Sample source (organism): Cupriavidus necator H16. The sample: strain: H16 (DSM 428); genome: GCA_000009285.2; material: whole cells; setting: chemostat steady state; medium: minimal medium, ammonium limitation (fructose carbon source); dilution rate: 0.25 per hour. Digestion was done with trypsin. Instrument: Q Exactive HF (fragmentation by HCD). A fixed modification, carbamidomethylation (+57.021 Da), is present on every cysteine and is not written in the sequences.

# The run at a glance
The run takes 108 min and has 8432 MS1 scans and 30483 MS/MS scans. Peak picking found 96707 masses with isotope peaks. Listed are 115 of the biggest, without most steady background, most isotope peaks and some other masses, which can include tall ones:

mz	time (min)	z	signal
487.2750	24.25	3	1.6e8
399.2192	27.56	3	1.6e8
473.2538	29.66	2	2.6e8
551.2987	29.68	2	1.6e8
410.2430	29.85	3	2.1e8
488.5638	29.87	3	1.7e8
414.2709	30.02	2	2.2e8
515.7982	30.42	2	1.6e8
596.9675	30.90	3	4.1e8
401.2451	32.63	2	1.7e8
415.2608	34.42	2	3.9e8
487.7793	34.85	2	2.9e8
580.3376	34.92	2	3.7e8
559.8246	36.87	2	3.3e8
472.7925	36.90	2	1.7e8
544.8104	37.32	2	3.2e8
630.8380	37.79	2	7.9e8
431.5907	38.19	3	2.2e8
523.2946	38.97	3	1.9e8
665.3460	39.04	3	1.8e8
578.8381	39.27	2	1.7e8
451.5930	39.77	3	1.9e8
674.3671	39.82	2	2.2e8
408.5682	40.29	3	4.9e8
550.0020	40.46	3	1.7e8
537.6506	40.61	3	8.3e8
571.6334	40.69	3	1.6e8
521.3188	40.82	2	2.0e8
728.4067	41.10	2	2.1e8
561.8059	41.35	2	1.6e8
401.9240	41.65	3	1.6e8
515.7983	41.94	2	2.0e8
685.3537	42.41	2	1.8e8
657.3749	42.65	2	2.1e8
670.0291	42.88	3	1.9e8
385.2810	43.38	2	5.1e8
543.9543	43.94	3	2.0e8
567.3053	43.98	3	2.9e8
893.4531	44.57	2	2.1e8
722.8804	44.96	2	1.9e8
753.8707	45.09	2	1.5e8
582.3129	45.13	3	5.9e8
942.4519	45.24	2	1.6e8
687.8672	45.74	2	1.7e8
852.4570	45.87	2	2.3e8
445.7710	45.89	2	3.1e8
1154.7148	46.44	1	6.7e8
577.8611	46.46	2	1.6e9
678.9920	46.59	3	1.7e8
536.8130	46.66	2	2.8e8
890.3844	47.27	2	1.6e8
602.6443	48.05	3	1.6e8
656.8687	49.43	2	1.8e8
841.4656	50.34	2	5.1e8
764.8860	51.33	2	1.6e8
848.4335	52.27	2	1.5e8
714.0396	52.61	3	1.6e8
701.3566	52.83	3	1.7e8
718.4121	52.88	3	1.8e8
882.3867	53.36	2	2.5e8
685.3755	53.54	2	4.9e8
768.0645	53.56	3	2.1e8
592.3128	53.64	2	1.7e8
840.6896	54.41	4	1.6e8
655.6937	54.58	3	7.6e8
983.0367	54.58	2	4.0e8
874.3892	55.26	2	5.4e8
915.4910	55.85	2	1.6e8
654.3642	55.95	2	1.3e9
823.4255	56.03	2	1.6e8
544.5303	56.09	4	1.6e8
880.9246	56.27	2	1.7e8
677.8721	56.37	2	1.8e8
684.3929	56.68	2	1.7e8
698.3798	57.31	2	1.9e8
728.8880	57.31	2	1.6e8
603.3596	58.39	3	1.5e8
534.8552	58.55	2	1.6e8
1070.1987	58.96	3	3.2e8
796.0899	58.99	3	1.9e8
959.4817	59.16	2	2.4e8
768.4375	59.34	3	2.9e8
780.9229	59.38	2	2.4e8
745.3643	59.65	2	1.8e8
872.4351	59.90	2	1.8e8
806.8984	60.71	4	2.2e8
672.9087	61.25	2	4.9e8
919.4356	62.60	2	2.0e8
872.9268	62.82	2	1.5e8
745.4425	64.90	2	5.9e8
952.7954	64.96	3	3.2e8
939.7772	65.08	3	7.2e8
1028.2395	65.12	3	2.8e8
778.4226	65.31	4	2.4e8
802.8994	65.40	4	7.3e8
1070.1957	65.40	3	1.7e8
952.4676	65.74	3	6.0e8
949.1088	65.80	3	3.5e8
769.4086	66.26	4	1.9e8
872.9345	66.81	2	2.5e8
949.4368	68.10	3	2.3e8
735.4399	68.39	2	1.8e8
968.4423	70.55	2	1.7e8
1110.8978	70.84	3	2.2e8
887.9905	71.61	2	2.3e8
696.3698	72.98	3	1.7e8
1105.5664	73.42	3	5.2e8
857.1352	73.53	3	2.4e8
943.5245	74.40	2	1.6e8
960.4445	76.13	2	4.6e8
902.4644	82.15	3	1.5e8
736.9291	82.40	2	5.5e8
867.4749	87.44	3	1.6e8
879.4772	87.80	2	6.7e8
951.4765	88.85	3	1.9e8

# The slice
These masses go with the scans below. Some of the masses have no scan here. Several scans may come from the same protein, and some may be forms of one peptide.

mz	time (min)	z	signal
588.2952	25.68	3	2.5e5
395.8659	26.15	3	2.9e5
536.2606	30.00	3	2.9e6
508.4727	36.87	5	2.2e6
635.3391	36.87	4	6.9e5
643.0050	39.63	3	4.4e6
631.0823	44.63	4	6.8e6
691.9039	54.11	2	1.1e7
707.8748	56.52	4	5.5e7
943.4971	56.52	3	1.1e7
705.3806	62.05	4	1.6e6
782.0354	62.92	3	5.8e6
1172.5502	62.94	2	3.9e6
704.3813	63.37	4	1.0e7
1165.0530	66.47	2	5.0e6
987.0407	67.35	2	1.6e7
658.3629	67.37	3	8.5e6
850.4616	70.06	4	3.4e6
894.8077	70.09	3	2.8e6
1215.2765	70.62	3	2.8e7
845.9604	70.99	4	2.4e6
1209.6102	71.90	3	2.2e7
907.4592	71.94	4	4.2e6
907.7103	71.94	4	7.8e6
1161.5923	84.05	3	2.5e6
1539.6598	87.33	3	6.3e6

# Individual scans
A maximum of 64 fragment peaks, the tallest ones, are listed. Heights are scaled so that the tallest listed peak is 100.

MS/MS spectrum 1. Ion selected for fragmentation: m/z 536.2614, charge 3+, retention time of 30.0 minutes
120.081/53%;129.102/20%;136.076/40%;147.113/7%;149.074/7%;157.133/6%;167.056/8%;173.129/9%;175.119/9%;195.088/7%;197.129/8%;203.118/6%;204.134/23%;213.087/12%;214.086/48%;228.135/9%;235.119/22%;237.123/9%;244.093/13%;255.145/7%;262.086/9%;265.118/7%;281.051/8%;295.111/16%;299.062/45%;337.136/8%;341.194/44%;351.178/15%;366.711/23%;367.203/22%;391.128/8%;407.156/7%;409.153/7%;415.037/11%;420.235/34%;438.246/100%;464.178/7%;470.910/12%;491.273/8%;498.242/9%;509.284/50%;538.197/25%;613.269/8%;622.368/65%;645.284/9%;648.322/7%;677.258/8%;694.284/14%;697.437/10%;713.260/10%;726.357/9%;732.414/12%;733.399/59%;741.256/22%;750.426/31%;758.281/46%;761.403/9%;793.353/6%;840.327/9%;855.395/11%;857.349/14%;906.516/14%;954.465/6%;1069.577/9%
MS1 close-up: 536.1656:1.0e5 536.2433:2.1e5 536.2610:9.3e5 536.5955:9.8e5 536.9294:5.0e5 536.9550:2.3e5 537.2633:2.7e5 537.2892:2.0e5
ID: FM[Oxidation]NEYGVQLAPHGK, probability 99%
Annotated peaks:
120.081 imm F
129.102 y1-H2O
136.076 imm Y
147.113 y1
195.088 int HG
204.134 y2
228.135 int VQ
235.119 int PH
244.093 int NE
255.145 y5(2+)
262.086 int M[Oxidation]N
295.111 b2
341.194 y3
367.203 y7-NH3(2+)
391.128 int M[Oxidation]NE
407.156 int NEY
409.153 b3
420.235 y4-H2O
438.246 y4
464.178 int NEYG
509.284 y5
538.197 b4
622.368 y6
648.322 y12-NH3(2+)
694.284 b6-CH4SO
733.399 y7-NH3
741.256 b6-NH3
750.426 y7
758.281 b6
793.353 b7-CH4SO
840.327 b7-NH3
857.349 b7
906.516 y9
1069.577 y10
Looks chimeric with: MQTYEVELDGHER, 3+, precursor 536.24. Ions: y1 175.119, y4 498.242, y5 613.269, y6 726.357, y7 855.395, y8 954.465

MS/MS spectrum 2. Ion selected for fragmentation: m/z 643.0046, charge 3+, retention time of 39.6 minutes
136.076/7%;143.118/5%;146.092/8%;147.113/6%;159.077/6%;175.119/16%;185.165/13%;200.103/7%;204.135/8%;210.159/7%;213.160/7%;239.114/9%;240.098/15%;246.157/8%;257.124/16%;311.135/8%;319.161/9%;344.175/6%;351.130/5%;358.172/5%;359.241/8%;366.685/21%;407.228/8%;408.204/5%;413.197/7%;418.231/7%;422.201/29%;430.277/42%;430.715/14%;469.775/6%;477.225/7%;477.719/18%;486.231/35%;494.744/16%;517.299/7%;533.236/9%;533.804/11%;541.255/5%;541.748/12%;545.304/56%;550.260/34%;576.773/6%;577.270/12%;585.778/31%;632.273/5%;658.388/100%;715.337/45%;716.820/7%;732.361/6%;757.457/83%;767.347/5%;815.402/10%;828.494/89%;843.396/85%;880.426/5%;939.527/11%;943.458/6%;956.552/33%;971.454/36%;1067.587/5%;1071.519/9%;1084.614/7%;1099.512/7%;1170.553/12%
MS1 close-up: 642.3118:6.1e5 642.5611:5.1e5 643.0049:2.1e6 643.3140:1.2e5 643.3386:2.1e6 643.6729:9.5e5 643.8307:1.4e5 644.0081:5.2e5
ID: TGVRDDAQQQAVLDALAR, probability 99%
Annotated peaks:
159.077 b2
175.119 y1
185.165 int VL-CO
200.103 int AQ
213.160 int VL
246.157 y2
257.124 int QQ
358.172 b7(2+)
359.241 y3
413.197 b8-H2O(2+)
422.201 b8(2+)
430.277 y4
469.775 y9-H2O(2+)
477.225 b9-H2O(2+)
477.719 b9-NH3(2+)
486.231 b9(2+)
533.804 y10-H2O(2+)
541.255 b10-H2O(2+)
541.748 b10-NH3(2+)
545.304 y5
550.260 b10(2+)
576.773 b11-H2O(2+)
577.270 b11-NH3(2+)
585.778 b11(2+)
658.388 y6
715.337 b7
757.457 y7
815.402 a8
828.494 y8
843.396 b8
939.527 y9-NH3
943.458 a9
956.552 y9
971.454 b9
1067.587 y10-NH3
1071.519 a10
1084.614 y10
1099.512 b10
1170.553 b11

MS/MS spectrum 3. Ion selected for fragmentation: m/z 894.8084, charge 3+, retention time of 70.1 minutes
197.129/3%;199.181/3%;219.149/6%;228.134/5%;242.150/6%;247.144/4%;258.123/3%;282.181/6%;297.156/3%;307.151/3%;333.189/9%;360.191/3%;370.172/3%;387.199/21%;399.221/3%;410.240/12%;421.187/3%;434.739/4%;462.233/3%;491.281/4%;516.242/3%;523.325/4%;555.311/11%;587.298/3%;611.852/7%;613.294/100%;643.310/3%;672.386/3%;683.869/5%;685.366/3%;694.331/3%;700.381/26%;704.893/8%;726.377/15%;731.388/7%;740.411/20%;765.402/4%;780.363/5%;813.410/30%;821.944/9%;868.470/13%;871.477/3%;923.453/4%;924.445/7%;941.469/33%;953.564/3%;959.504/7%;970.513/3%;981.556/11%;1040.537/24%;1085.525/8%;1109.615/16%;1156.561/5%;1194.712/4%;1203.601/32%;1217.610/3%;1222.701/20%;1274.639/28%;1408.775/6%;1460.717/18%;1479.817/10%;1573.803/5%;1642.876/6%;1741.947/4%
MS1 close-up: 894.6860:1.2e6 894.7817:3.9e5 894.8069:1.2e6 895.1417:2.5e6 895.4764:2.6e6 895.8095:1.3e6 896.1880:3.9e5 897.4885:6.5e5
ID: MREGLLPALQLWAYVQSIPEPDR, probability 99%
Annotated peaks:
228.134 int VQ
242.150 int LQ
258.123 int WA
282.181 int LPA
307.151 y5(2+)
370.172 y3-NH3
387.199 y3
399.221 b7(2+)
410.240 int PALQ
421.187 int WAY
434.739 b8(2+)
462.233 y8-H2O(2+)
491.281 b9(2+)
516.242 y4
523.325 int PALQL
555.311 b10(2+)
587.298 b5
611.852 b11(2+)
613.294 y5
672.386 a6
700.381 b6
704.893 b12(2+)
726.377 y6
740.411 b13(2+)
813.410 y7
821.944 b14(2+)
868.470 b8
871.477 b15(2+)
923.453 y8-H2O
924.445 y8-NH3
941.469 y8
953.564 a9
970.513 b17-NH3(2+)
981.556 b9
1040.537 y9
1109.615 b10
1203.601 y10
1222.701 b11
1274.639 y11
1408.775 b12
1460.717 y12
1479.817 b13
1573.803 y13
1642.876 b14
1741.947 b15

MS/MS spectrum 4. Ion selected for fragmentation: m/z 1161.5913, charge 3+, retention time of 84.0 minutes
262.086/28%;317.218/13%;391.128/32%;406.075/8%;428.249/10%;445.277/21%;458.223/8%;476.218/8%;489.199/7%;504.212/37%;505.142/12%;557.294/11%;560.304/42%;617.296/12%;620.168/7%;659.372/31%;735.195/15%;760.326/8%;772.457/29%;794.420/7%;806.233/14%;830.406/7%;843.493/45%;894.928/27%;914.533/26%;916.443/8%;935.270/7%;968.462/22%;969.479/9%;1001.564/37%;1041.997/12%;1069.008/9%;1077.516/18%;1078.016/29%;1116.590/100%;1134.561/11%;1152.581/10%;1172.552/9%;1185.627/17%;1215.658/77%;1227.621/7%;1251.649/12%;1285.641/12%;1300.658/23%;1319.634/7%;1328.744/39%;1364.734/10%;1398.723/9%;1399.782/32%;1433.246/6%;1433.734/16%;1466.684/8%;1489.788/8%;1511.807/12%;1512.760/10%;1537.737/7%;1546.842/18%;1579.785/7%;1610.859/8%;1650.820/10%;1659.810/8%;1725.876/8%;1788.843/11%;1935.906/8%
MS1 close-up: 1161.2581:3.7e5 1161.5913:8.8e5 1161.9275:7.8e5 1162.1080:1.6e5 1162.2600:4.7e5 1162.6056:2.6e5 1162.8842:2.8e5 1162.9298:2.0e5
ID: NM[Oxidation]EIIADLLRDPDFEFFALVDSAALVDQLGK via the M+1 peak, probability 99%
Annotated peaks:
262.086 b2
317.218 y3
391.128 b3
428.249 y4-NH3
445.277 y4
476.218 a4
489.199 int PDFE
504.212 b4
560.304 y5
617.296 b5
659.372 y6
772.457 y7
830.406 b14(2+)
843.493 y8
894.928 b15(2+)
914.533 y9
916.443 b8
968.462 b16(2+)
1001.564 y10
1041.997 b17(2+)
1069.008 b18-NH3(2+)
1077.516 b18(2+)
1078.016 b18(2+) isotope
1116.590 y11
1185.627 b10
1215.658 y12
1300.658 b11
1328.744 y13
1399.782 y14
1433.246 y26(2+)
1489.788 y27(2+)
1546.842 y15
1659.810 b14
1788.843 b15
1935.906 b16

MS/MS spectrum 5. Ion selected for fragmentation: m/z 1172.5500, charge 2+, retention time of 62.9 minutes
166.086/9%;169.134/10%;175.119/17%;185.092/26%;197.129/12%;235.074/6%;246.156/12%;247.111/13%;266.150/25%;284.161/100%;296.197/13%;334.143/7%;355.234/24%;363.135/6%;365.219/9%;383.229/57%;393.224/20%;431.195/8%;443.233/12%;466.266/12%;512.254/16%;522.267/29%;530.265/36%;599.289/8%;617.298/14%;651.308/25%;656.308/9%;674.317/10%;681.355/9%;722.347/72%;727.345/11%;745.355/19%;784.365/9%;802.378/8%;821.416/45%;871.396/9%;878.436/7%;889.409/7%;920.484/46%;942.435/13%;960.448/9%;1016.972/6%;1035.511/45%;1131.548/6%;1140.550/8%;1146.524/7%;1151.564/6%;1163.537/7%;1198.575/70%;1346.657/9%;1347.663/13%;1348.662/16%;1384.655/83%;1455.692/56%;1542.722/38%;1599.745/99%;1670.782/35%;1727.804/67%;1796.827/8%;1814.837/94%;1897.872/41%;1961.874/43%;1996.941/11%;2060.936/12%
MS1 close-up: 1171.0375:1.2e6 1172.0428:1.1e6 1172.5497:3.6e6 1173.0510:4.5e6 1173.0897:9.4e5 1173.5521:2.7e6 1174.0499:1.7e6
ID: SPVVM[Oxidation]SGAGSAWYDVVAEEFAR, probability 99%
Annotated peaks:
169.134 int PV-CO
175.119 y1
185.092 b2
197.129 int PV
235.074 int M[Oxidation]S
246.156 y2
247.111 int VM[Oxidation]
266.150 b3-H2O
284.161 b3
296.197 int PVV
334.143 int VM[Oxidation]S
355.234 a4
363.135 int M[Oxidation]SGA
365.219 b4-H2O
383.229 b4
393.224 y3
443.233 int PVVM[Oxidation]
466.266 b5-CH4SO
512.254 b5-H2O
522.267 y4
530.265 b5
599.289 b6-H2O
617.298 b6
651.308 y5
656.308 b7-H2O
674.317 b7
681.355 b8-CH4SO
722.347 y6
727.345 b8-H2O
745.355 b8
784.365 b9-H2O
802.378 b9
821.416 y7
871.396 b10-H2O
889.409 b10
920.484 y8
942.435 b11-H2O
960.448 b11
1035.511 y9
1140.550 parent-CH4SO(2+)
1146.524 b12
1163.537 parent-H2O(2+)
1198.575 y10
1384.655 y11
1455.692 y12
1542.722 y13
1599.745 y14
1670.782 y15
1727.804 y16
1796.827 y17-H2O
1814.837 y17
1897.872 y18-CH4SO
1961.874 y18
1996.941 y19-CH4SO
2060.936 y19

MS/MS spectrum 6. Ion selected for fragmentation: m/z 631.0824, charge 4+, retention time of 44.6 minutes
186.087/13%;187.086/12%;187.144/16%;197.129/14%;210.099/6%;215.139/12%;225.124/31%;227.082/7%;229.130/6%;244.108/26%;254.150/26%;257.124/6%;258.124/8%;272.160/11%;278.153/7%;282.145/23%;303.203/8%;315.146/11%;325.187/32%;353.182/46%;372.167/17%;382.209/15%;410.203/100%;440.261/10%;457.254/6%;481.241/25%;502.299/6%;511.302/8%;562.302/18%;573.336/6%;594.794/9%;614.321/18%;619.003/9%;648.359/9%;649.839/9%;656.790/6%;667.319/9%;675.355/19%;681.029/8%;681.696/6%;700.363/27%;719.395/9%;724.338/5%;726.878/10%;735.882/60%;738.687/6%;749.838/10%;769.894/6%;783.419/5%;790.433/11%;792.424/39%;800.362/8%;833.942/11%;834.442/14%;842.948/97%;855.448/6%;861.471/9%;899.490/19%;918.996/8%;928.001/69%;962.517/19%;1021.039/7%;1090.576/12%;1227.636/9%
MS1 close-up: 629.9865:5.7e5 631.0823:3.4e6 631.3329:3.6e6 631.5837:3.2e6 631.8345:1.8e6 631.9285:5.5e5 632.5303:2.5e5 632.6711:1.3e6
ID: [Gln->pyro-Glu]-QLGAGAWGITLATAHQTAAAHAHGVK, probability 99%
Annotated peaks:
186.087 int GAG
187.144 int IT-CO
197.129 a2
215.139 int IT
225.124 b2
244.108 int WG
254.150 a3
257.124 int GAGA
258.124 int AW
272.160 int GIT
282.145 b3
303.203 y3
315.146 int GAW
325.187 a4
353.182 b4
372.167 int GAWG
382.209 a5
410.203 b5
440.261 y4
481.241 b6
511.302 y5
562.302 y17(3+)
614.321 y12(2+)
619.003 y19(3+)
648.359 y6
649.839 y13(2+)
667.319 b7
681.029 y20(3+)
700.363 y14(2+)
719.395 y7
724.338 b8
726.878 y15-H2O(2+)
735.882 y15(2+)
783.419 y16-H2O(2+)
790.433 y8
792.424 y16(2+)
833.942 y17-H2O(2+)
834.442 y17-NH3(2+)
842.948 y17(2+)
861.471 y9
899.490 y18(2+)
918.996 y19-H2O(2+)
928.001 y19(2+)
962.517 y10
1021.039 y20(2+)
1090.576 y11
1227.636 y12

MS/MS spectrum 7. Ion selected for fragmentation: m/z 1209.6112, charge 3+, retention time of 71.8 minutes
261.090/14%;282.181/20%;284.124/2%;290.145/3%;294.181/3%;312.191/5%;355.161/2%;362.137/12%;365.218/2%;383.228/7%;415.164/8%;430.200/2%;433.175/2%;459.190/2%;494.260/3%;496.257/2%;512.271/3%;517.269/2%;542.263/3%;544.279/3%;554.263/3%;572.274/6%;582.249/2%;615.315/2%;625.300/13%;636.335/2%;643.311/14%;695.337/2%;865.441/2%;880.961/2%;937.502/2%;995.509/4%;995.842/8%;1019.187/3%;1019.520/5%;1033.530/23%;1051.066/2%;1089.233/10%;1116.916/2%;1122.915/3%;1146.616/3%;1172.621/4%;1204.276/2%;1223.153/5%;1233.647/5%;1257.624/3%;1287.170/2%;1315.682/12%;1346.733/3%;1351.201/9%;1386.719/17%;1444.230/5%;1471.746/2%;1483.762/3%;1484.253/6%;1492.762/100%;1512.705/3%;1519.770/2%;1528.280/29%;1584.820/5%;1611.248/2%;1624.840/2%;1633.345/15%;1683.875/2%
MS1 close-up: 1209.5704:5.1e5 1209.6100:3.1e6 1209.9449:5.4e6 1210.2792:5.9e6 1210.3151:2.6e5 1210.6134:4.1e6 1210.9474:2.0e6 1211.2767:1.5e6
ID: METPIAPDAAGQTGWNLLREELSLPAAVLYEDR, probability 99%
Annotated peaks:
261.090 b2
282.181 int PIA
284.124 int APD
290.145 y2
294.181 int TPI-H2O
312.191 int TPI
355.161 int APDA
362.137 b3
383.228 int TPIA
459.190 b4
494.260 int PIAPD
517.269 y9(2+)
544.279 a5
554.263 b5-H2O
572.274 b5
582.249 y4
615.315 a6
625.300 b6-H2O
643.311 b6
695.337 y5
865.441 y7
880.961 y15(2+)
937.502 y16(2+)
1033.530 y9
1051.066 y18(2+)
1089.233 y30(3+)
1122.915 y31(3+)
1146.616 y10
1172.621 y20(2+)
1233.647 y11
1287.170 y22(2+)
1315.682 y23(2+)
1346.733 y12
1351.201 y24(2+)
1386.719 y25(2+)
1444.230 y26(2+)
1483.762 y27-H2O(2+)
1484.253 y27-NH3(2+)
1492.762 y27(2+)
1519.770 y28-NH3(2+)
1528.280 y28(2+)
1584.820 y29(2+)
1624.840 y30-NH3(2+)
1633.345 y30(2+)
1683.875 y31(2+)

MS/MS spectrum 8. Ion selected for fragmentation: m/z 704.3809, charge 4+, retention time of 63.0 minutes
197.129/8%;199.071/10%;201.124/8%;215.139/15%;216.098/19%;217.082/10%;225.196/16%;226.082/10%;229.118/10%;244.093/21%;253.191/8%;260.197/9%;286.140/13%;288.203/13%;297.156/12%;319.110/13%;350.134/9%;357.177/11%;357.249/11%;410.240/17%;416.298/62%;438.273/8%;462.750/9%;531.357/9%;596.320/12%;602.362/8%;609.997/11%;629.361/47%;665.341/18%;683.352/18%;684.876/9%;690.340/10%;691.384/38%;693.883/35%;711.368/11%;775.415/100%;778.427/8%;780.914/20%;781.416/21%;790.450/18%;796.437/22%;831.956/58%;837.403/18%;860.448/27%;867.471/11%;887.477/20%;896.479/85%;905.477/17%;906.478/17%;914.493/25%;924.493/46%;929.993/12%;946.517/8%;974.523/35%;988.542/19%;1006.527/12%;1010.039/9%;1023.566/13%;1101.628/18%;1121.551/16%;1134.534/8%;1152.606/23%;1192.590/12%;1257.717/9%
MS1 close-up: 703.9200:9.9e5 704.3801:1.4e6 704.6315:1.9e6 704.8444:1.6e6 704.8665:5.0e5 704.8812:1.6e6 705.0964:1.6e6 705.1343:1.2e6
ID: WPQALSLAGVEIYEGVLKEEADIRK, probability 60% or PWQALSLAGVEIYEGVLKEEADIRK, probability 40%
Annotated peaks under the best match:
201.124 int LS
229.118 int VE
286.140 int GVE
297.156 int PQA
350.134 int YEG
357.177 int AGVE
410.240 int PQAL
416.298 y3
596.320 b5
602.362 y5
629.361 y11(2+)
665.341 b6-H2O
683.352 b6
684.876 y12-H2O(2+)
693.883 y12(2+)
775.415 y13(2+)
778.427 b7-H2O
796.437 b7
831.956 y14(2+)
860.448 y7
867.471 b8
887.477 y15-H2O(2+)
896.479 y15(2+)
906.478 b9-H2O
924.493 b9
974.523 y17(2+)
988.542 y8
1006.527 b10-NH3
1010.039 y18(2+)
1023.566 b10
1101.628 y9
1152.606 b11
1257.717 y11

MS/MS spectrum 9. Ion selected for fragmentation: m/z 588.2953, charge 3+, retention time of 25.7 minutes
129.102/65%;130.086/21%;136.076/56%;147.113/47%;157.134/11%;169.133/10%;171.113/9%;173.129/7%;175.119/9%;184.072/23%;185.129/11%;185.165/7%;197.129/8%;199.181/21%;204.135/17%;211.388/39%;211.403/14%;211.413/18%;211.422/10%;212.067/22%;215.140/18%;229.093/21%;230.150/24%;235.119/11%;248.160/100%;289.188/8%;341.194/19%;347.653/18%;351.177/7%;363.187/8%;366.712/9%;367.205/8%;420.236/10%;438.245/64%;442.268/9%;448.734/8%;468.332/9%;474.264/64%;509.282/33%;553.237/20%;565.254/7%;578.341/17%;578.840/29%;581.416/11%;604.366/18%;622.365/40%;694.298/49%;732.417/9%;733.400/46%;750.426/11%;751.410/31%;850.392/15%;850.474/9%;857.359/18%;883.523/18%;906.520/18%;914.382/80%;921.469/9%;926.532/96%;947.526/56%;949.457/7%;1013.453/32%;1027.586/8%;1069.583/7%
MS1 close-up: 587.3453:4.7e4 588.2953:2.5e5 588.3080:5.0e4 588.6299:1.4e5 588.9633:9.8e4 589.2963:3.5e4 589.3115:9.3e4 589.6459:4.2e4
Against scan 1, this peptide measures about 156.10 Da heavier. Shared peaks include that scan's y2, y3, y4, y5, y6, y7, y9 and y10. Moved by the same mass: that scan's b3 to 565.254 (b4 here), b4 to 694.298 (b5 here), b6 to 914.382 (b7 here), b7 to 1013.453 (b8 here).
ID: RFM[Oxidation]NEYGVQLAPHGK, probability 99%
Annotated peaks:
129.102 y1-H2O
130.086 y1-NH3
136.076 imm Y
147.113 y1
204.135 y2
341.194 y3
347.653 b5(2+)
367.205 y7-NH3(2+)
420.236 y4-H2O
438.245 y4
509.282 y5
565.254 b4
622.365 y6
694.298 b5
733.400 y7-NH3
750.426 y7
857.359 b6
906.520 y9
914.382 b7
949.457 b8-CH4SO
1013.453 b8
1069.583 y10

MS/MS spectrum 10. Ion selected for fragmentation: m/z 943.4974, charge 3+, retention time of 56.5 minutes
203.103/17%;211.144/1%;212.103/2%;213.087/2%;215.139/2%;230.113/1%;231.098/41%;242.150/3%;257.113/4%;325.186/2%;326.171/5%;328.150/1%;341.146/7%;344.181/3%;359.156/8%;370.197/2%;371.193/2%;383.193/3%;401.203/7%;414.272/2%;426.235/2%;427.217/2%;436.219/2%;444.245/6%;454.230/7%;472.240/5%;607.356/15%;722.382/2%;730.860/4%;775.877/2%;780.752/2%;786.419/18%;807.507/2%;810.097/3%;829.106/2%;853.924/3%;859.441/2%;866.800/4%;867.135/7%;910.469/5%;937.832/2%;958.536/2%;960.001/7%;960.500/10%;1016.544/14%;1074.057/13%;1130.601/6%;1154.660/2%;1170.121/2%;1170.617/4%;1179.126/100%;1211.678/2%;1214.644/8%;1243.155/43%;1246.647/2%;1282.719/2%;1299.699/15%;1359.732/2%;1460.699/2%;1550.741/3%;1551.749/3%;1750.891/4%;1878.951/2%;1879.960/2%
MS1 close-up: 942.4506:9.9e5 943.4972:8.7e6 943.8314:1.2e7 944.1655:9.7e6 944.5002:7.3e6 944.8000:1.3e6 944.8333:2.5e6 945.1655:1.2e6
ID: TEIGAPIDIVLRPGCYLTHDVGIYR, probability 99%
Annotated peaks:
203.103 a2
211.144 int PI
213.087 b2-H2O
215.139 int LT
231.098 b2
242.150 int IGA
326.171 b3-H2O
344.181 b3
371.193 int EIGA
383.193 b4-H2O
401.203 b4
444.245 a5
454.230 b5-H2O
472.240 b5
607.356 y5
722.382 y6
775.877 y13(2+)
829.106 y22(3+)
853.924 y14(2+)
859.441 y7
866.800 y23(3+)
867.135 y23(3+) isotope
910.469 y15(2+)
960.001 y16(2+)
960.500 y16(2+) isotope
1016.544 y17(2+)
1074.057 y18(2+)
1130.601 y19(2+)
1170.121 y20-H2O(2+)
1170.617 y20-NH3(2+)
1179.126 y20(2+)
1214.644 y21(2+)
1243.155 y22(2+)
1299.699 y23(2+)
1550.741 y13
1551.749 y13 isotope

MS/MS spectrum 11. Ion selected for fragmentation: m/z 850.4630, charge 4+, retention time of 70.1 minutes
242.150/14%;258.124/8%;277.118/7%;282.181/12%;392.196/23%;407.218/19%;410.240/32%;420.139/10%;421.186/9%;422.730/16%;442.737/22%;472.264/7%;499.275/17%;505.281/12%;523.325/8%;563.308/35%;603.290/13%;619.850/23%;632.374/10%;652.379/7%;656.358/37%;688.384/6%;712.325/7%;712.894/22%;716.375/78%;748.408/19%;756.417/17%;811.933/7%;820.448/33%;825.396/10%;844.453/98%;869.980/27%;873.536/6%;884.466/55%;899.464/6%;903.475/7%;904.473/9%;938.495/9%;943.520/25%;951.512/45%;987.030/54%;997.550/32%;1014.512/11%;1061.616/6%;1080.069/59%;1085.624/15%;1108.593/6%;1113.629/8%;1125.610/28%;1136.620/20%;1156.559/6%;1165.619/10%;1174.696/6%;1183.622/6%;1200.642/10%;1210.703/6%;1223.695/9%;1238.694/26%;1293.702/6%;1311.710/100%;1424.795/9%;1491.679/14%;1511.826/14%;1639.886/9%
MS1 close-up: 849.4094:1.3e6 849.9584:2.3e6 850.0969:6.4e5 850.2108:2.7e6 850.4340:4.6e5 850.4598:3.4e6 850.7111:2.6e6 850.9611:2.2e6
ID: M[Oxidation]REGLLPALQLWAYVQSIPEPDRVIIGMGK via the M+2 peak, probability 99%
Annotated peaks:
242.150 int LQ
258.124 int WA
282.181 int LPA
392.196 y4
407.218 b7(2+)
410.240 int PALQ
421.186 int WAY
442.737 b8(2+)
499.275 b9(2+)
505.281 y5
523.325 int PALQL
563.308 b10(2+)
603.290 b5
619.850 b11(2+)
652.379 b6-CH4SO
656.358 y12(2+)
688.384 a6
712.894 b12(2+)
716.375 b6
748.408 b13(2+)
756.417 y14(2+)
811.933 y15-NH3(2+)
820.448 y15(2+)
869.980 y16(2+)
873.536 y8
884.466 b8
951.512 y17(2+)
997.550 b9
1061.616 b10-CH4SO
1080.069 y19(2+)
1085.624 y10
1125.610 b10
1136.620 y20(2+)
1174.696 b11-CH4SO
1200.642 y21(2+)
1210.703 a11
1238.694 b11
1293.702 y12-H2O
1311.710 y12
1511.826 y14
1639.886 y15

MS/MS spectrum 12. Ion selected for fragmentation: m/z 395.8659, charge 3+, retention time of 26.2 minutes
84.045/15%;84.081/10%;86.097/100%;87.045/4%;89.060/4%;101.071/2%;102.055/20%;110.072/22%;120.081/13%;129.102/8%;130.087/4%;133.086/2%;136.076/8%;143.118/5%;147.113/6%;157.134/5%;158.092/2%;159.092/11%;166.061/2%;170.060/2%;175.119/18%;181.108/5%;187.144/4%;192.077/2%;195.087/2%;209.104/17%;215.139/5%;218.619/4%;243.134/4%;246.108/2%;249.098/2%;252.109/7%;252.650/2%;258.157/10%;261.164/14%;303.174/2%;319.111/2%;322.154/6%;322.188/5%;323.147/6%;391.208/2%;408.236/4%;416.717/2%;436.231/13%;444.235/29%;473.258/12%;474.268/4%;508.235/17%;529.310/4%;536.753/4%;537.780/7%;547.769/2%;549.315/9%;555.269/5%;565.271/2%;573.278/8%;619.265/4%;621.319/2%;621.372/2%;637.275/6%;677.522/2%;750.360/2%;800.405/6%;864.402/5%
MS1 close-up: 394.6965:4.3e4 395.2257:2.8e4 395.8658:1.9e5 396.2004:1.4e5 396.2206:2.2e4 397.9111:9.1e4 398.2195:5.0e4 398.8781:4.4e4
ID: LAHNLEWM[Oxidation]R, probability 99%
Annotated peaks:
84.045 imm E-H2O
86.097 imm L/I
102.055 imm E
110.072 imm H
157.134 a2
158.092 y1-NH3
159.092 imm W
175.119 y1
181.108 int AH-CO
209.104 int AH
215.139 int LE-CO
218.619 b4(2+)
243.134 int LE
246.108 y3-NH3(2+)
252.109 int HN
258.157 y2-CH4SO
322.154 y2
322.188 b3
323.147 int AHN
408.236 a4
436.231 b4
444.235 y3-CH4SO
508.235 y3
536.753 y8(2+)
549.315 b5
573.278 y4-CH4SO
619.265 y4-H2O
637.275 y4
750.360 y5
800.405 y6-CH4SO
864.402 y6

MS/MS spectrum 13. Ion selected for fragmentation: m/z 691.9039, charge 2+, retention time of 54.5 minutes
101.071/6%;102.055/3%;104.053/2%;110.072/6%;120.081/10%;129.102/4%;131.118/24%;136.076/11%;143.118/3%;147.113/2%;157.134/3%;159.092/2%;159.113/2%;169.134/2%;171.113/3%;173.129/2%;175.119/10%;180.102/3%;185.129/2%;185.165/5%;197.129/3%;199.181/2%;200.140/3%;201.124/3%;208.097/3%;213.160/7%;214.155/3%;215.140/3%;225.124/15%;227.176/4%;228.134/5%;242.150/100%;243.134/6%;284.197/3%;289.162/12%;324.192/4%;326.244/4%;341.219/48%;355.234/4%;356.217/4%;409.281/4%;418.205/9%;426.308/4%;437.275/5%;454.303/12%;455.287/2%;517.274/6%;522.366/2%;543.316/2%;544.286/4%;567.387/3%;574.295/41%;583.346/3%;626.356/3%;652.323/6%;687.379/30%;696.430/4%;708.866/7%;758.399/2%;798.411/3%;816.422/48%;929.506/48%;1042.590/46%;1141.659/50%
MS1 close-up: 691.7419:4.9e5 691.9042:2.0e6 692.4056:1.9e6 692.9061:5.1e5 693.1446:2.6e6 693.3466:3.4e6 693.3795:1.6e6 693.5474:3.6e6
ID: LQVLLELGVEGGR, probability 99%
Annotated peaks:
101.071 imm Q
102.055 imm E
143.118 int LG-CO
171.113 int LG
175.119 y1
185.165 int VL-CO
199.181 int LL-CO
200.140 int QV-CO
213.160 int VL
214.155 a2
215.140 int LE-CO
225.124 b2-NH3
227.176 int LL
228.134 int QV
242.150 b2
243.134 int LE
289.162 y3
324.192 b3-NH3
326.244 int VLL
341.219 b3
356.217 int LLE
418.205 y4
426.308 a4
437.275 b4-NH3
454.303 b4
455.287 int VLLE
517.274 y5
567.387 b5
574.295 y6
626.356 y12-H2O(2+)
687.379 y7
696.430 b6
798.411 y8-H2O
816.422 y8
929.506 y9
1042.590 y10
1141.659 y11

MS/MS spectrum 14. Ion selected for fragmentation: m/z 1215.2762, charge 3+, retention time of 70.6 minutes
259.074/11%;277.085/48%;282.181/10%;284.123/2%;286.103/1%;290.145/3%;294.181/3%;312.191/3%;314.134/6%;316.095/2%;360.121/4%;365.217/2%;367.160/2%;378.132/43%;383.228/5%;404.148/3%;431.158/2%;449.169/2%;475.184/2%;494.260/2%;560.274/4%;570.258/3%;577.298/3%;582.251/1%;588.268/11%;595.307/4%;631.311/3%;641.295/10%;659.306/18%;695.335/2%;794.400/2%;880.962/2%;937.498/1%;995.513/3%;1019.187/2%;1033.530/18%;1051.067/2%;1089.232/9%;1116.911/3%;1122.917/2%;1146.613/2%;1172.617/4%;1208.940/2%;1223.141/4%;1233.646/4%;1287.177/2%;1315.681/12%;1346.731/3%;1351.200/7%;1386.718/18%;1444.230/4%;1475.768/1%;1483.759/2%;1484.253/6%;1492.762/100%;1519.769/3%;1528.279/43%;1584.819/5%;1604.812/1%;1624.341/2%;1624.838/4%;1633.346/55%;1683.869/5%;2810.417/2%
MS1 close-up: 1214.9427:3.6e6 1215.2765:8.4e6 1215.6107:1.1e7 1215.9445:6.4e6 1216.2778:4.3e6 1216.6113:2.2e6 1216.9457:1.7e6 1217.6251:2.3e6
ID: M[Oxidation]ETPIAPDAAGQTGWNLLREELSLPAAVLYEDR via the M+1 peak, probability 99%
Annotated peaks:
259.074 b2-H2O
277.085 b2
282.181 int PIA
284.123 int APD
290.145 y2
294.181 int TPI-H2O
312.191 int TPI
314.134 b3-CH4SO
360.121 b3-H2O
378.132 b3
383.228 int TPIA
475.184 b4
494.260 int PIAPD
560.274 a5
570.258 b5-H2O
582.251 y4
588.268 b5
595.307 b6-CH4SO
631.311 a6
641.295 b6-H2O
659.306 b6
695.335 y5
794.400 y6
880.962 y15(2+)
937.498 y16(2+)
1033.530 y9
1051.067 y18(2+)
1089.232 y30(3+)
1122.917 y31(3+)
1146.613 y10
1172.617 y20(2+)
1208.940 parent-H2O(3+)
1223.141 y21(2+)
1233.646 y11
1287.177 y22(2+)
1315.681 y23(2+)
1346.731 y12
1351.200 y24(2+)
1386.718 y25(2+)
1444.230 y26(2+)
1475.768 y13
1483.759 y27-H2O(2+)
1484.253 y27-NH3(2+)
1492.762 y27(2+)
1519.769 y28-NH3(2+)
1528.279 y28(2+)
1584.819 y29(2+)
1604.812 y14
1624.341 y30-H2O(2+)
1624.838 y30-NH3(2+)
1633.346 y30(2+)
1683.869 y31(2+)

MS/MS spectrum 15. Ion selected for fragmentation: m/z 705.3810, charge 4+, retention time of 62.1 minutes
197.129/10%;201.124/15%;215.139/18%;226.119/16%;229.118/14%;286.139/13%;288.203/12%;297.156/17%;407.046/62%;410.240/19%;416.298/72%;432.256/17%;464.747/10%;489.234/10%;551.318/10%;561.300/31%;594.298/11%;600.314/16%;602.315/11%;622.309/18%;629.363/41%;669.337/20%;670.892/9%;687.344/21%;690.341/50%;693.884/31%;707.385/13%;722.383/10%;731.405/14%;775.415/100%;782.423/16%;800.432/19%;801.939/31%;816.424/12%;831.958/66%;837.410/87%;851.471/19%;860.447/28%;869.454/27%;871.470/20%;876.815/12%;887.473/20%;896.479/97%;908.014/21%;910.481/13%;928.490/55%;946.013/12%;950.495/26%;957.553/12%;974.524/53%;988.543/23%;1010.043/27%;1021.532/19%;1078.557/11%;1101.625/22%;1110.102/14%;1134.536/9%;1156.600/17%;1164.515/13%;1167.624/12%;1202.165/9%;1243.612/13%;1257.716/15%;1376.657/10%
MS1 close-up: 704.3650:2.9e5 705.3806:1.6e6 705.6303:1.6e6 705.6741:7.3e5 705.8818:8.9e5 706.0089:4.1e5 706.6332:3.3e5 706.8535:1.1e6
ID: W[Trp->Kynurenin]PQALSLAGVEIYEGVLKEEADIRK, probability 85%
Annotated peaks:
201.124 int LS
226.119 int PQ
229.118 int VE
286.139 int GVE
297.156 int PQA
410.240 int PQAL
416.298 y3
551.318 y9(2+)
600.314 b5
629.363 y11(2+)
669.337 b6-H2O
687.344 b6
693.884 y12(2+)
731.405 y6
775.415 y13(2+)
782.423 b7-H2O
800.432 b7
831.958 y14(2+)
860.447 y7
871.470 b8
876.815 y24(3+)
887.473 y15-H2O(2+)
896.479 y15(2+)
910.481 b9-H2O
928.490 b9
946.013 y16(2+)
974.524 y17(2+)
988.543 y8
1010.043 y18(2+)
1101.625 y9
1110.102 y20(2+)
1156.600 b11
1202.165 y22(2+)
1257.716 y11

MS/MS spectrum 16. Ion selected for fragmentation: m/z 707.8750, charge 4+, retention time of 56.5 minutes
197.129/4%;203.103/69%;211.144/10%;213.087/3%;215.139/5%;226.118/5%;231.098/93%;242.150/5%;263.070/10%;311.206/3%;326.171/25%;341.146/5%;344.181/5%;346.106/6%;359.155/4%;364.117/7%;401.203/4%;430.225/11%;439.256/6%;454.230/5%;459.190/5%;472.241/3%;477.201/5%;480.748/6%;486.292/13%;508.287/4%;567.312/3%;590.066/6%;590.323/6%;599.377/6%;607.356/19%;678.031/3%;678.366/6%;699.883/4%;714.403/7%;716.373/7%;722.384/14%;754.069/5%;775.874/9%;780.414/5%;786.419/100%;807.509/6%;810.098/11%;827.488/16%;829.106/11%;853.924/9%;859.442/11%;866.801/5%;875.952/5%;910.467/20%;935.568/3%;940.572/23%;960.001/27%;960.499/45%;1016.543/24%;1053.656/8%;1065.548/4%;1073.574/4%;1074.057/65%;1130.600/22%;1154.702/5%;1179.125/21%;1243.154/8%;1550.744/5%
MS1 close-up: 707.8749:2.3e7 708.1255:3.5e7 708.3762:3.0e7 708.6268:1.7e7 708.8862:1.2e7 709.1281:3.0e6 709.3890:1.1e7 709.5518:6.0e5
The same neutral mass as scan 10, at another charge and at about the same time. Recurring here: scan 10's y16(2+), y17(2+), y18(2+), y19(2+), y20(2+), y22(2+), y22(3+) and y23(3+).
ID: TEIGAPIDIVLRPGCYLTHDVGIYR, probability 99%
Annotated peaks:
197.129 int LT-H2O
203.103 a2
211.144 int PI
213.087 b2-H2O
215.139 int LT
226.118 int GAP
231.098 b2
242.150 int IGA
326.171 b3-H2O
344.181 b3
401.203 b4
430.225 y7(2+)
439.256 int PIDI
454.230 b5-H2O
472.241 b5
480.748 y8(2+)
508.287 y4
590.323 y5-NH3
607.356 y5
678.031 y17(3+)
678.366 y17(3+) isotope
716.373 y18(3+)
722.384 y6
754.069 y19(3+)
775.874 y13(2+)
786.419 y20(3+)
810.098 y21(3+)
829.106 y22(3+)
853.924 y14(2+)
859.442 y7
866.801 y23(3+)
910.467 y15(2+)
960.001 y16(2+)
960.499 y16(2+) isotope
1016.543 y17(2+)
1065.548 y18-NH3(2+)
1073.574 y9
1074.057 y18(2+)
1130.600 y19(2+)
1179.125 y20(2+)
1243.154 y22(2+)
1550.744 y13

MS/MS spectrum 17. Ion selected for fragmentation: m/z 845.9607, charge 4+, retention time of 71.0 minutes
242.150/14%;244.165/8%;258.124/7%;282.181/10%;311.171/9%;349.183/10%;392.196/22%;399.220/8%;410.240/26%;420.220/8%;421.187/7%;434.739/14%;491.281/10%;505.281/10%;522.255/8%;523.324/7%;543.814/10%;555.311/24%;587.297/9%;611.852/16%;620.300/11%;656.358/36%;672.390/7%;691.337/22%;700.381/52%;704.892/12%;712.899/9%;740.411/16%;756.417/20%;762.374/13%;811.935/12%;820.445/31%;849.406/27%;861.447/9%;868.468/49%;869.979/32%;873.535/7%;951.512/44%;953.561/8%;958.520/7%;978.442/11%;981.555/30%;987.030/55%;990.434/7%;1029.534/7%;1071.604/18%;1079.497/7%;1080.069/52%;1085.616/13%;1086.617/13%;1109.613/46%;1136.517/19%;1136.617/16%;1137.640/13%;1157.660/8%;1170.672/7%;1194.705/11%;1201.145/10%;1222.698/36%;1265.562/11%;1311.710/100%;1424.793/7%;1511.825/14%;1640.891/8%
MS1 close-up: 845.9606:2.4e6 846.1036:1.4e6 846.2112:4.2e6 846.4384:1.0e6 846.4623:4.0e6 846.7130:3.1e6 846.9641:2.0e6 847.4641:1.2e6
Against scan 3, this peptide measures about 698.41 Da heavier. The peaks in common include scan 3's b9, b9(2+), b10, b10(2+), b11, b11(2+), b12(2+) and b13(2+). Moved by the same mass, divided by the ion's charge: scan 3's y3 to 1085.616 (y10 here), y5 to 1311.710 (y12 here), y5(2+) to 656.358 (y12(2+) here), y6 to 1424.793 (y13 here), y7 to 1511.825 (y14 here).
ID: MREGLLPALQLWAYVQSIPEPDRVIIGMGK, probability 99%
Annotated peaks:
242.150 int LQ
258.124 int WA
282.181 int LPA
392.196 y4
399.220 b7(2+)
410.240 int PALQ
421.187 int WAY
434.739 b8(2+)
491.281 b9(2+)
505.281 y5
523.324 int PALQL
555.311 b10(2+)
587.297 b5
611.852 b11(2+)
656.358 y12(2+)
672.390 a6
700.381 b6
704.892 b12(2+)
712.899 y13(2+)
740.411 b13(2+)
756.417 y14(2+)
811.935 y15-NH3(2+)
820.445 y15(2+)
868.468 b8
869.979 y16(2+)
873.535 y8
951.512 y17(2+)
953.561 a9
981.555 b9
987.030 y18(2+)
1080.069 y19(2+)
1085.616 y10
1086.617 y10 isotope
1109.613 b10
1136.617 y20(2+)
1194.705 a11
1222.698 b11
1311.710 y12
1424.793 y13
1511.825 y14

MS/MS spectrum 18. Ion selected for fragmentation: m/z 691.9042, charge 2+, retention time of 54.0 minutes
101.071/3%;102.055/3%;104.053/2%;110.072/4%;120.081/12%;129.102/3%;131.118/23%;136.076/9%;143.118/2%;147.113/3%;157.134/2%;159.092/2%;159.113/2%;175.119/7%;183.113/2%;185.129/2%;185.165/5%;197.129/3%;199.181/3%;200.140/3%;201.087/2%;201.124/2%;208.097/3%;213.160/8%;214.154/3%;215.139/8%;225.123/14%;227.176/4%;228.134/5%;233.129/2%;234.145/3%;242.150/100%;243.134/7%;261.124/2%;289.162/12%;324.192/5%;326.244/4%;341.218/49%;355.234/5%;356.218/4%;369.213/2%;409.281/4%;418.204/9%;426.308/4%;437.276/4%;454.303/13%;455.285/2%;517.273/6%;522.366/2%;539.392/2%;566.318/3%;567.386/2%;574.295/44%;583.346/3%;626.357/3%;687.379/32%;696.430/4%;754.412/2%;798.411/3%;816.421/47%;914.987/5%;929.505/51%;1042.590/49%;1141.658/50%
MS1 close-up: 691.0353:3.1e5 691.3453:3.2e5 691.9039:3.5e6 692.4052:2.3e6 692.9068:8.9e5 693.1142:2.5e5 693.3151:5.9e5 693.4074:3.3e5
The same precursor as scan 13 and at about the same time. Recurring here: that scan's y4, y5, y6, y7, y8, y9, y10 and y11.
ID: LQVLLELGVEGGR, probability 99%
Annotated peaks:
101.071 imm Q
102.055 imm E
175.119 y1
185.165 int VL-CO
199.181 int LL-CO
200.140 int QV-CO
213.160 int VL
214.154 a2
215.139 int LE-CO
225.123 b2-NH3
227.176 int LL
228.134 int QV
242.150 b2
243.134 int LE
289.162 y3
324.192 b3-NH3
326.244 int VLL
341.218 b3
356.218 int LLE
418.204 y4
426.308 a4
437.276 b4-NH3
454.303 b4
455.285 int VLLE
517.273 y5
539.392 a5
567.386 b5
574.295 y6
626.357 y12-H2O(2+)
687.379 y7
696.430 b6
798.411 y8-H2O
816.421 y8
929.505 y9
1042.590 y10
1141.658 y11

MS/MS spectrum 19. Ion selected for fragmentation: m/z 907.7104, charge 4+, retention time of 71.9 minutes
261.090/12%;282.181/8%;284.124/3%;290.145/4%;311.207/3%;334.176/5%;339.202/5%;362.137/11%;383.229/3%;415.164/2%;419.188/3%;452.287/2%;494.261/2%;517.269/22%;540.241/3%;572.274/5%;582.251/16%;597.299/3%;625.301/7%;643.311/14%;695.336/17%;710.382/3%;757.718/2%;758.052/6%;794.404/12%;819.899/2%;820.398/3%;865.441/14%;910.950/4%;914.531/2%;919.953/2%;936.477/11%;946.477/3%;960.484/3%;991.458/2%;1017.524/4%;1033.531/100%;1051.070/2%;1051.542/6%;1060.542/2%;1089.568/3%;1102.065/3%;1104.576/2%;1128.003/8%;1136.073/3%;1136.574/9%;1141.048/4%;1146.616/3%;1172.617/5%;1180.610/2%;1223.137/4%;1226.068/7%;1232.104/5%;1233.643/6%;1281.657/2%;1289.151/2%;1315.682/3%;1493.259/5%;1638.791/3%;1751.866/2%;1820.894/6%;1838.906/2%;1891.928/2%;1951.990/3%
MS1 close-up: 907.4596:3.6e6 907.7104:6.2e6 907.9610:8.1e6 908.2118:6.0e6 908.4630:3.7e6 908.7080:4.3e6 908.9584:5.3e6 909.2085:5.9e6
ID: METPIAPDAAGQTGWNLLREELSLPAAVLYEDR via the M+1 peak, probability 99%
Annotated peaks:
261.090 b2
282.181 int PIA
284.124 int APD
290.145 y2
339.202 int PAAV
362.137 b3
383.229 int TPIA
419.188 y3
452.287 int PAAVL
494.261 int PIAPD
517.269 y9(2+)
540.241 int PDAAGQ
572.274 b5
582.251 y4
625.301 b6-H2O
643.311 b6
695.336 y5
794.404 y6
865.441 y7
936.477 y8
1033.531 y9
1051.070 y18(2+)
1141.048 b21(2+)
1146.616 y10
1172.617 y20(2+)
1223.137 y21(2+)
1232.104 b23-H2O(2+)
1233.643 y11
1315.682 y23(2+)

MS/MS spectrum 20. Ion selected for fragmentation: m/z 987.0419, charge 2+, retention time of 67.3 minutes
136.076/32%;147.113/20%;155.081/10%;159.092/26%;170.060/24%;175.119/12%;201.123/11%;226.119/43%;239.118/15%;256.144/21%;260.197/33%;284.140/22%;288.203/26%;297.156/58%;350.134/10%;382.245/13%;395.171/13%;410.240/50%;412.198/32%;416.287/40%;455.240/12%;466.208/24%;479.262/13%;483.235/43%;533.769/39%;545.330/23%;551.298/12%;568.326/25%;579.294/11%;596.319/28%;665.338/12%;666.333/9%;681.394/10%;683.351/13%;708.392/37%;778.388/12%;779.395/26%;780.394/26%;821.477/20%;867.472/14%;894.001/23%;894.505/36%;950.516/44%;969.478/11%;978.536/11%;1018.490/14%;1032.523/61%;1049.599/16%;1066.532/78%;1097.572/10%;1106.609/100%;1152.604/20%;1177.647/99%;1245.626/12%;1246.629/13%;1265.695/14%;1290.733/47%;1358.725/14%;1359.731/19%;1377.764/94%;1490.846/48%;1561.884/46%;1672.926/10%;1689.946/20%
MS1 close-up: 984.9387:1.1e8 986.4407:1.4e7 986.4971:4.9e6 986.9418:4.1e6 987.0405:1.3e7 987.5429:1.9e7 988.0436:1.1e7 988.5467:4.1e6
ID: WPQALSLAGVEIYEGVLK, probability 99%
Annotated peaks:
136.076 imm Y
147.113 y1
159.092 imm W
201.123 int LS
226.119 int PQ
256.144 a2
260.197 y2
284.140 b2
297.156 int PQA
350.134 int YEG
395.171 b3-NH3
410.240 int PQAL
412.198 b3
416.287 y4
455.240 a4
466.208 b4-NH3
483.235 b4
545.330 y5
568.326 a5
579.294 b5-NH3
596.319 b5
665.338 b6-H2O
683.351 b6
708.392 y6
821.477 y7
867.472 b8
894.001 y17(2+)
894.505 y17(2+) isotope
950.516 y8
978.536 parent-NH3(2+)
1106.609 y10
1152.604 b11
1177.647 y11
1265.695 b12
1290.733 y12
1377.764 y13
1490.846 y14
1561.884 y15
1672.926 y16-NH3
1689.946 y16

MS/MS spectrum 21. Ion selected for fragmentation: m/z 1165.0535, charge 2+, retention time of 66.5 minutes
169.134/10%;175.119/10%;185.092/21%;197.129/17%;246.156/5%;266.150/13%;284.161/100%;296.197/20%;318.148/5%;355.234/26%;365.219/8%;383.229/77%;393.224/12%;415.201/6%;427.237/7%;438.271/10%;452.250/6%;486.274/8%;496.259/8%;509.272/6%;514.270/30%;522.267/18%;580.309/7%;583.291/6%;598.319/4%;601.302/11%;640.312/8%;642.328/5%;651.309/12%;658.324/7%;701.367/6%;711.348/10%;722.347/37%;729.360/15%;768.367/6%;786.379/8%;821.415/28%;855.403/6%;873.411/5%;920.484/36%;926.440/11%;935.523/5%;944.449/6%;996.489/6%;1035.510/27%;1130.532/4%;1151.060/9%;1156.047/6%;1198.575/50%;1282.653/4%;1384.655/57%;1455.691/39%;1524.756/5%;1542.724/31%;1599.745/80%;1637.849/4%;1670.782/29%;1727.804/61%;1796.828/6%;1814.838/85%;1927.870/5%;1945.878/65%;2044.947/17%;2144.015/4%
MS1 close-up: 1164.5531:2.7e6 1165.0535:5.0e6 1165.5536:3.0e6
ID: SPVVMSGAGSAWYDVVAEEFAR via the M+1 peak, probability 99%
Annotated peaks:
169.134 int PV-CO
175.119 y1
185.092 b2
197.129 int PV
246.156 y2
266.150 b3-H2O
284.161 b3
296.197 int PVV
318.148 int VMS
355.234 a4
365.219 b4-H2O
383.229 b4
393.224 y3
427.237 int PVVM
486.274 a5
496.259 b5-H2O
514.270 b5
522.267 y4
583.291 b6-H2O
601.302 b6
640.312 b7-H2O
651.309 y5
658.324 b7
701.367 a8
711.348 b8-H2O
722.347 y6
729.360 b8
768.367 b9-H2O
786.379 b9
821.415 y7
855.403 b10-H2O
873.411 b10
920.484 y8
926.440 b11-H2O
944.449 b11
1035.510 y9
1130.532 b12
1156.047 parent-NH3(2+)
1198.575 y10
1384.655 y11
1455.691 y12
1542.724 y13
1599.745 y14
1670.782 y15
1727.804 y16
1796.828 y17-H2O
1814.838 y17
1927.870 y18-H2O
1945.878 y18
2044.947 y19
2144.015 y20

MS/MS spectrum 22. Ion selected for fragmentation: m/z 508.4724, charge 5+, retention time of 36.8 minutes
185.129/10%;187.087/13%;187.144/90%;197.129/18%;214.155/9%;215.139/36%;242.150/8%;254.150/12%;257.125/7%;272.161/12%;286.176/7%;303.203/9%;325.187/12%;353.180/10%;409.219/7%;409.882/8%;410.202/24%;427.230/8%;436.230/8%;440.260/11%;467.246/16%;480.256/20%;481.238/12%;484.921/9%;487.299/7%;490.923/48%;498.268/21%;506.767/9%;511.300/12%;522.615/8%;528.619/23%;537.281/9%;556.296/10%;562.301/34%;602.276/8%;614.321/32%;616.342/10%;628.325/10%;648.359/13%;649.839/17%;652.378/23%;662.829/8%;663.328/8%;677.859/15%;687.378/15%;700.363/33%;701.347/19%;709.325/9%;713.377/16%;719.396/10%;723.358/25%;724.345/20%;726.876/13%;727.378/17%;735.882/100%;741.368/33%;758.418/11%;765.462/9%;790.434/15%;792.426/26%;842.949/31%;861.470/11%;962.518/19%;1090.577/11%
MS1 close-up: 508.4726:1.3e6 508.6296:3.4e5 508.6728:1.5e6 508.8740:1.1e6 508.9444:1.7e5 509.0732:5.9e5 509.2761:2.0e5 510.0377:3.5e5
Against scan 6, the neutral mass is about 17.03 Da heavier. Shared peaks include scan 6's y11, y12(2+), y13(2+), y14(2+), y15(2+), y16(2+), y17(2+) and y17(3+). Shifted by that mass: scan 6's b2 to 242.150, b5 to 427.230, b6 to 498.268, b8 to 741.368.
ID: QLGAGAWGITLATAHQTAAAHAHGVK, probability 99%
Annotated peaks:
185.129 int LA
187.144 int IT-CO
197.129 int IT-H2O
214.155 a2
215.139 int IT
242.150 b2
254.150 int GIT-H2O
257.125 int GAGA
272.161 int GIT
286.176 y3-NH3
303.203 y3
353.180 b4-NH3
409.219 b5-H2O
409.882 y12(3+)
410.202 b5-NH3
427.230 b5
440.260 y4
467.246 y14(3+)
480.256 b6-H2O
481.238 b6-NH3
490.923 y15(3+)
498.268 b6
511.300 y5
528.619 y16(3+)
537.281 y11-NH3(2+)
562.301 y17(3+)
614.321 y12(2+)
648.359 y6
649.839 y13(2+)
700.363 y14(2+)
713.377 a8
719.396 y7
723.358 b8-H2O
724.345 b8-NH3
726.876 y15-H2O(2+)
727.378 y15-H2O(2+) isotope
735.882 y15(2+)
741.368 b8
790.434 y8
792.426 y16(2+)
842.949 y17(2+)
861.470 y9
962.518 y10
1090.577 y11

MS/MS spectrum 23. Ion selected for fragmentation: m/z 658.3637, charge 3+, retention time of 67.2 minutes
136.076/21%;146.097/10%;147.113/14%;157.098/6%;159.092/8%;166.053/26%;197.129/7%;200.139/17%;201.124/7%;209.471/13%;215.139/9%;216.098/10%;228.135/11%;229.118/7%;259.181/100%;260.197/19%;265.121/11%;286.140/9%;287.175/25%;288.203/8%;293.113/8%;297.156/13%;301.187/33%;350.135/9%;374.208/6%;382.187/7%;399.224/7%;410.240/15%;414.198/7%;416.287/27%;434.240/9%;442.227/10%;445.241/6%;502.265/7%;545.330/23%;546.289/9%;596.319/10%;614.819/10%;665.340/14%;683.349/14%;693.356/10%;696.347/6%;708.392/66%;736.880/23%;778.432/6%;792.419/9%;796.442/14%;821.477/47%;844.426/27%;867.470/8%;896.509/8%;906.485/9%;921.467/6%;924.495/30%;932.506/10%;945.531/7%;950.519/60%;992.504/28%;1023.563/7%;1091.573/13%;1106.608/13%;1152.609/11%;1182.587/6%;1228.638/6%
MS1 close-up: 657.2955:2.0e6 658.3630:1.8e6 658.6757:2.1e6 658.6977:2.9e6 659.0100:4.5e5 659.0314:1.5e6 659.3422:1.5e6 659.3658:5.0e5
Same neutral mass as scan 20, in a different charge state and at about the same time. The peaks in common include scan 20's y1, y2, y4, y5, y6, y7, y8 and y10.
ID: WPQALSLAGVEIYEGVLK, probability 95%
Annotated peaks:
136.076 imm Y
147.113 y1
157.098 int GV
159.092 imm W
201.124 int LS
228.135 int AGV
229.118 int VE
260.197 y2
286.140 int GVE
293.113 int YE
297.156 int PQA
350.135 int YEG
399.224 int GVEI
410.240 int PQAL
416.287 y4
545.330 y5
596.319 b5
665.340 b6-H2O
683.349 b6
708.392 y6
778.432 b7-H2O
796.442 b7
821.477 y7
867.470 b8
906.485 b9-H2O
924.495 b9
932.506 y8-H2O
950.519 y8
1023.563 b10
1106.608 y10
1152.609 b11

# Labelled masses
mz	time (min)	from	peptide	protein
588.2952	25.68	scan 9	RFM[Oxidation]NEYGVQLAPHGK	Amino acid aldolase or racemase (Q0K1X3)
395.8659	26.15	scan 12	LAHNLEWM[Oxidation]R	Amino acid aldolase or racemase (Q0K1X3)
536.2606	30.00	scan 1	FM[Oxidation]NEYGVQLAPHGK	Amino acid aldolase or racemase (Q0K1X3)
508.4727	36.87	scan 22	QLGAGAWGITLATAHQTAAAHAHGVK	Amino acid aldolase or racemase (Q0K1X3)
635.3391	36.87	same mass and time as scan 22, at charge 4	QLGAGAWGITLATAHQTAAAHAHGVK	Amino acid aldolase or racemase (Q0K1X3)
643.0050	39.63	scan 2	TGVRDDAQQQAVLDALAR	Amino acid aldolase or racemase (Q0K1X3)
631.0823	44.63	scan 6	[Gln->pyro-Glu]-QLGAGAWGITLATAHQTAAAHAHGVK	Amino acid aldolase or racemase (Q0K1X3)
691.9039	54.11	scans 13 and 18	LQVLLELGVEGGR	Amino acid aldolase or racemase (Q0K1X3)
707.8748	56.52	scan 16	TEIGAPIDIVLRPGCYLTHDVGIYR	Amino acid aldolase or racemase (Q0K1X3)
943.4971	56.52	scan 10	TEIGAPIDIVLRPGCYLTHDVGIYR	Amino acid aldolase or racemase (Q0K1X3)
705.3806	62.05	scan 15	W[Trp->Kynurenin]PQALSLAGVEIYEGVLKEEADIRK	Amino acid aldolase or racemase (Q0K1X3)
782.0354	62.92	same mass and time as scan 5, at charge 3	SPVVM[Oxidation]SGAGSAWYDVVAEEFAR	Amino acid aldolase or racemase (Q0K1X3)
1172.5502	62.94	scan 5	SPVVM[Oxidation]SGAGSAWYDVVAEEFAR	Amino acid aldolase or racemase (Q0K1X3)
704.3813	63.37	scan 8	WPQALSLAGVEIYEGVLKEEADIRK (uncertain)	Amino acid aldolase or racemase (Q0K1X3), if the peptide is right
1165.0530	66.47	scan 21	SPVVMSGAGSAWYDVVAEEFAR via the M+1 peak	Amino acid aldolase or racemase (Q0K1X3)
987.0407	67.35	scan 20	WPQALSLAGVEIYEGVLK	Amino acid aldolase or racemase (Q0K1X3)
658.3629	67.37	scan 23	WPQALSLAGVEIYEGVLK	Amino acid aldolase or racemase (Q0K1X3)
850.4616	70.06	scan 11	M[Oxidation]REGLLPALQLWAYVQSIPEPDRVIIGMGK via the M+2 peak	Amino acid aldolase or racemase (Q0K1X3)
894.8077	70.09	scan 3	MREGLLPALQLWAYVQSIPEPDR	Amino acid aldolase or racemase (Q0K1X3)
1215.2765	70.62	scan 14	M[Oxidation]ETPIAPDAAGQTGWNLLREELSLPAAVLYEDR via the M+1 peak	Amino acid aldolase or racemase (Q0K1X3)
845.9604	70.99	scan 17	MREGLLPALQLWAYVQSIPEPDRVIIGMGK	Amino acid aldolase or racemase (Q0K1X3)
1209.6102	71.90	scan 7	METPIAPDAAGQTGWNLLREELSLPAAVLYEDR	Amino acid aldolase or racemase (Q0K1X3)
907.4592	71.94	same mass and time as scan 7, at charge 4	METPIAPDAAGQTGWNLLREELSLPAAVLYEDR	Amino acid aldolase or racemase (Q0K1X3)
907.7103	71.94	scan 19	METPIAPDAAGQTGWNLLREELSLPAAVLYEDR via the M+1 peak	Amino acid aldolase or racemase (Q0K1X3)
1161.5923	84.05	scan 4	NM[Oxidation]EIIADLLRDPDFEFFALVDSAALVDQLGK via the M+1 peak	Amino acid aldolase or racemase (Q0K1X3)
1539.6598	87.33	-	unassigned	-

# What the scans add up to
- Scans 1, 2, 3, 4, 5, 6, 7, 9, 10, 11, 12, 13, 14, 15, 16, 17, 18, 19, 20, 21, 22 and 23: 14 peptides of Amino acid aldolase or racemase (H16_B1211, Q0K1X3). These scans cover residues 21-77, 88-113, 126-156, 165-220, 241-287 and 303-332 of its 422 residues. Scan 8 may belong here too.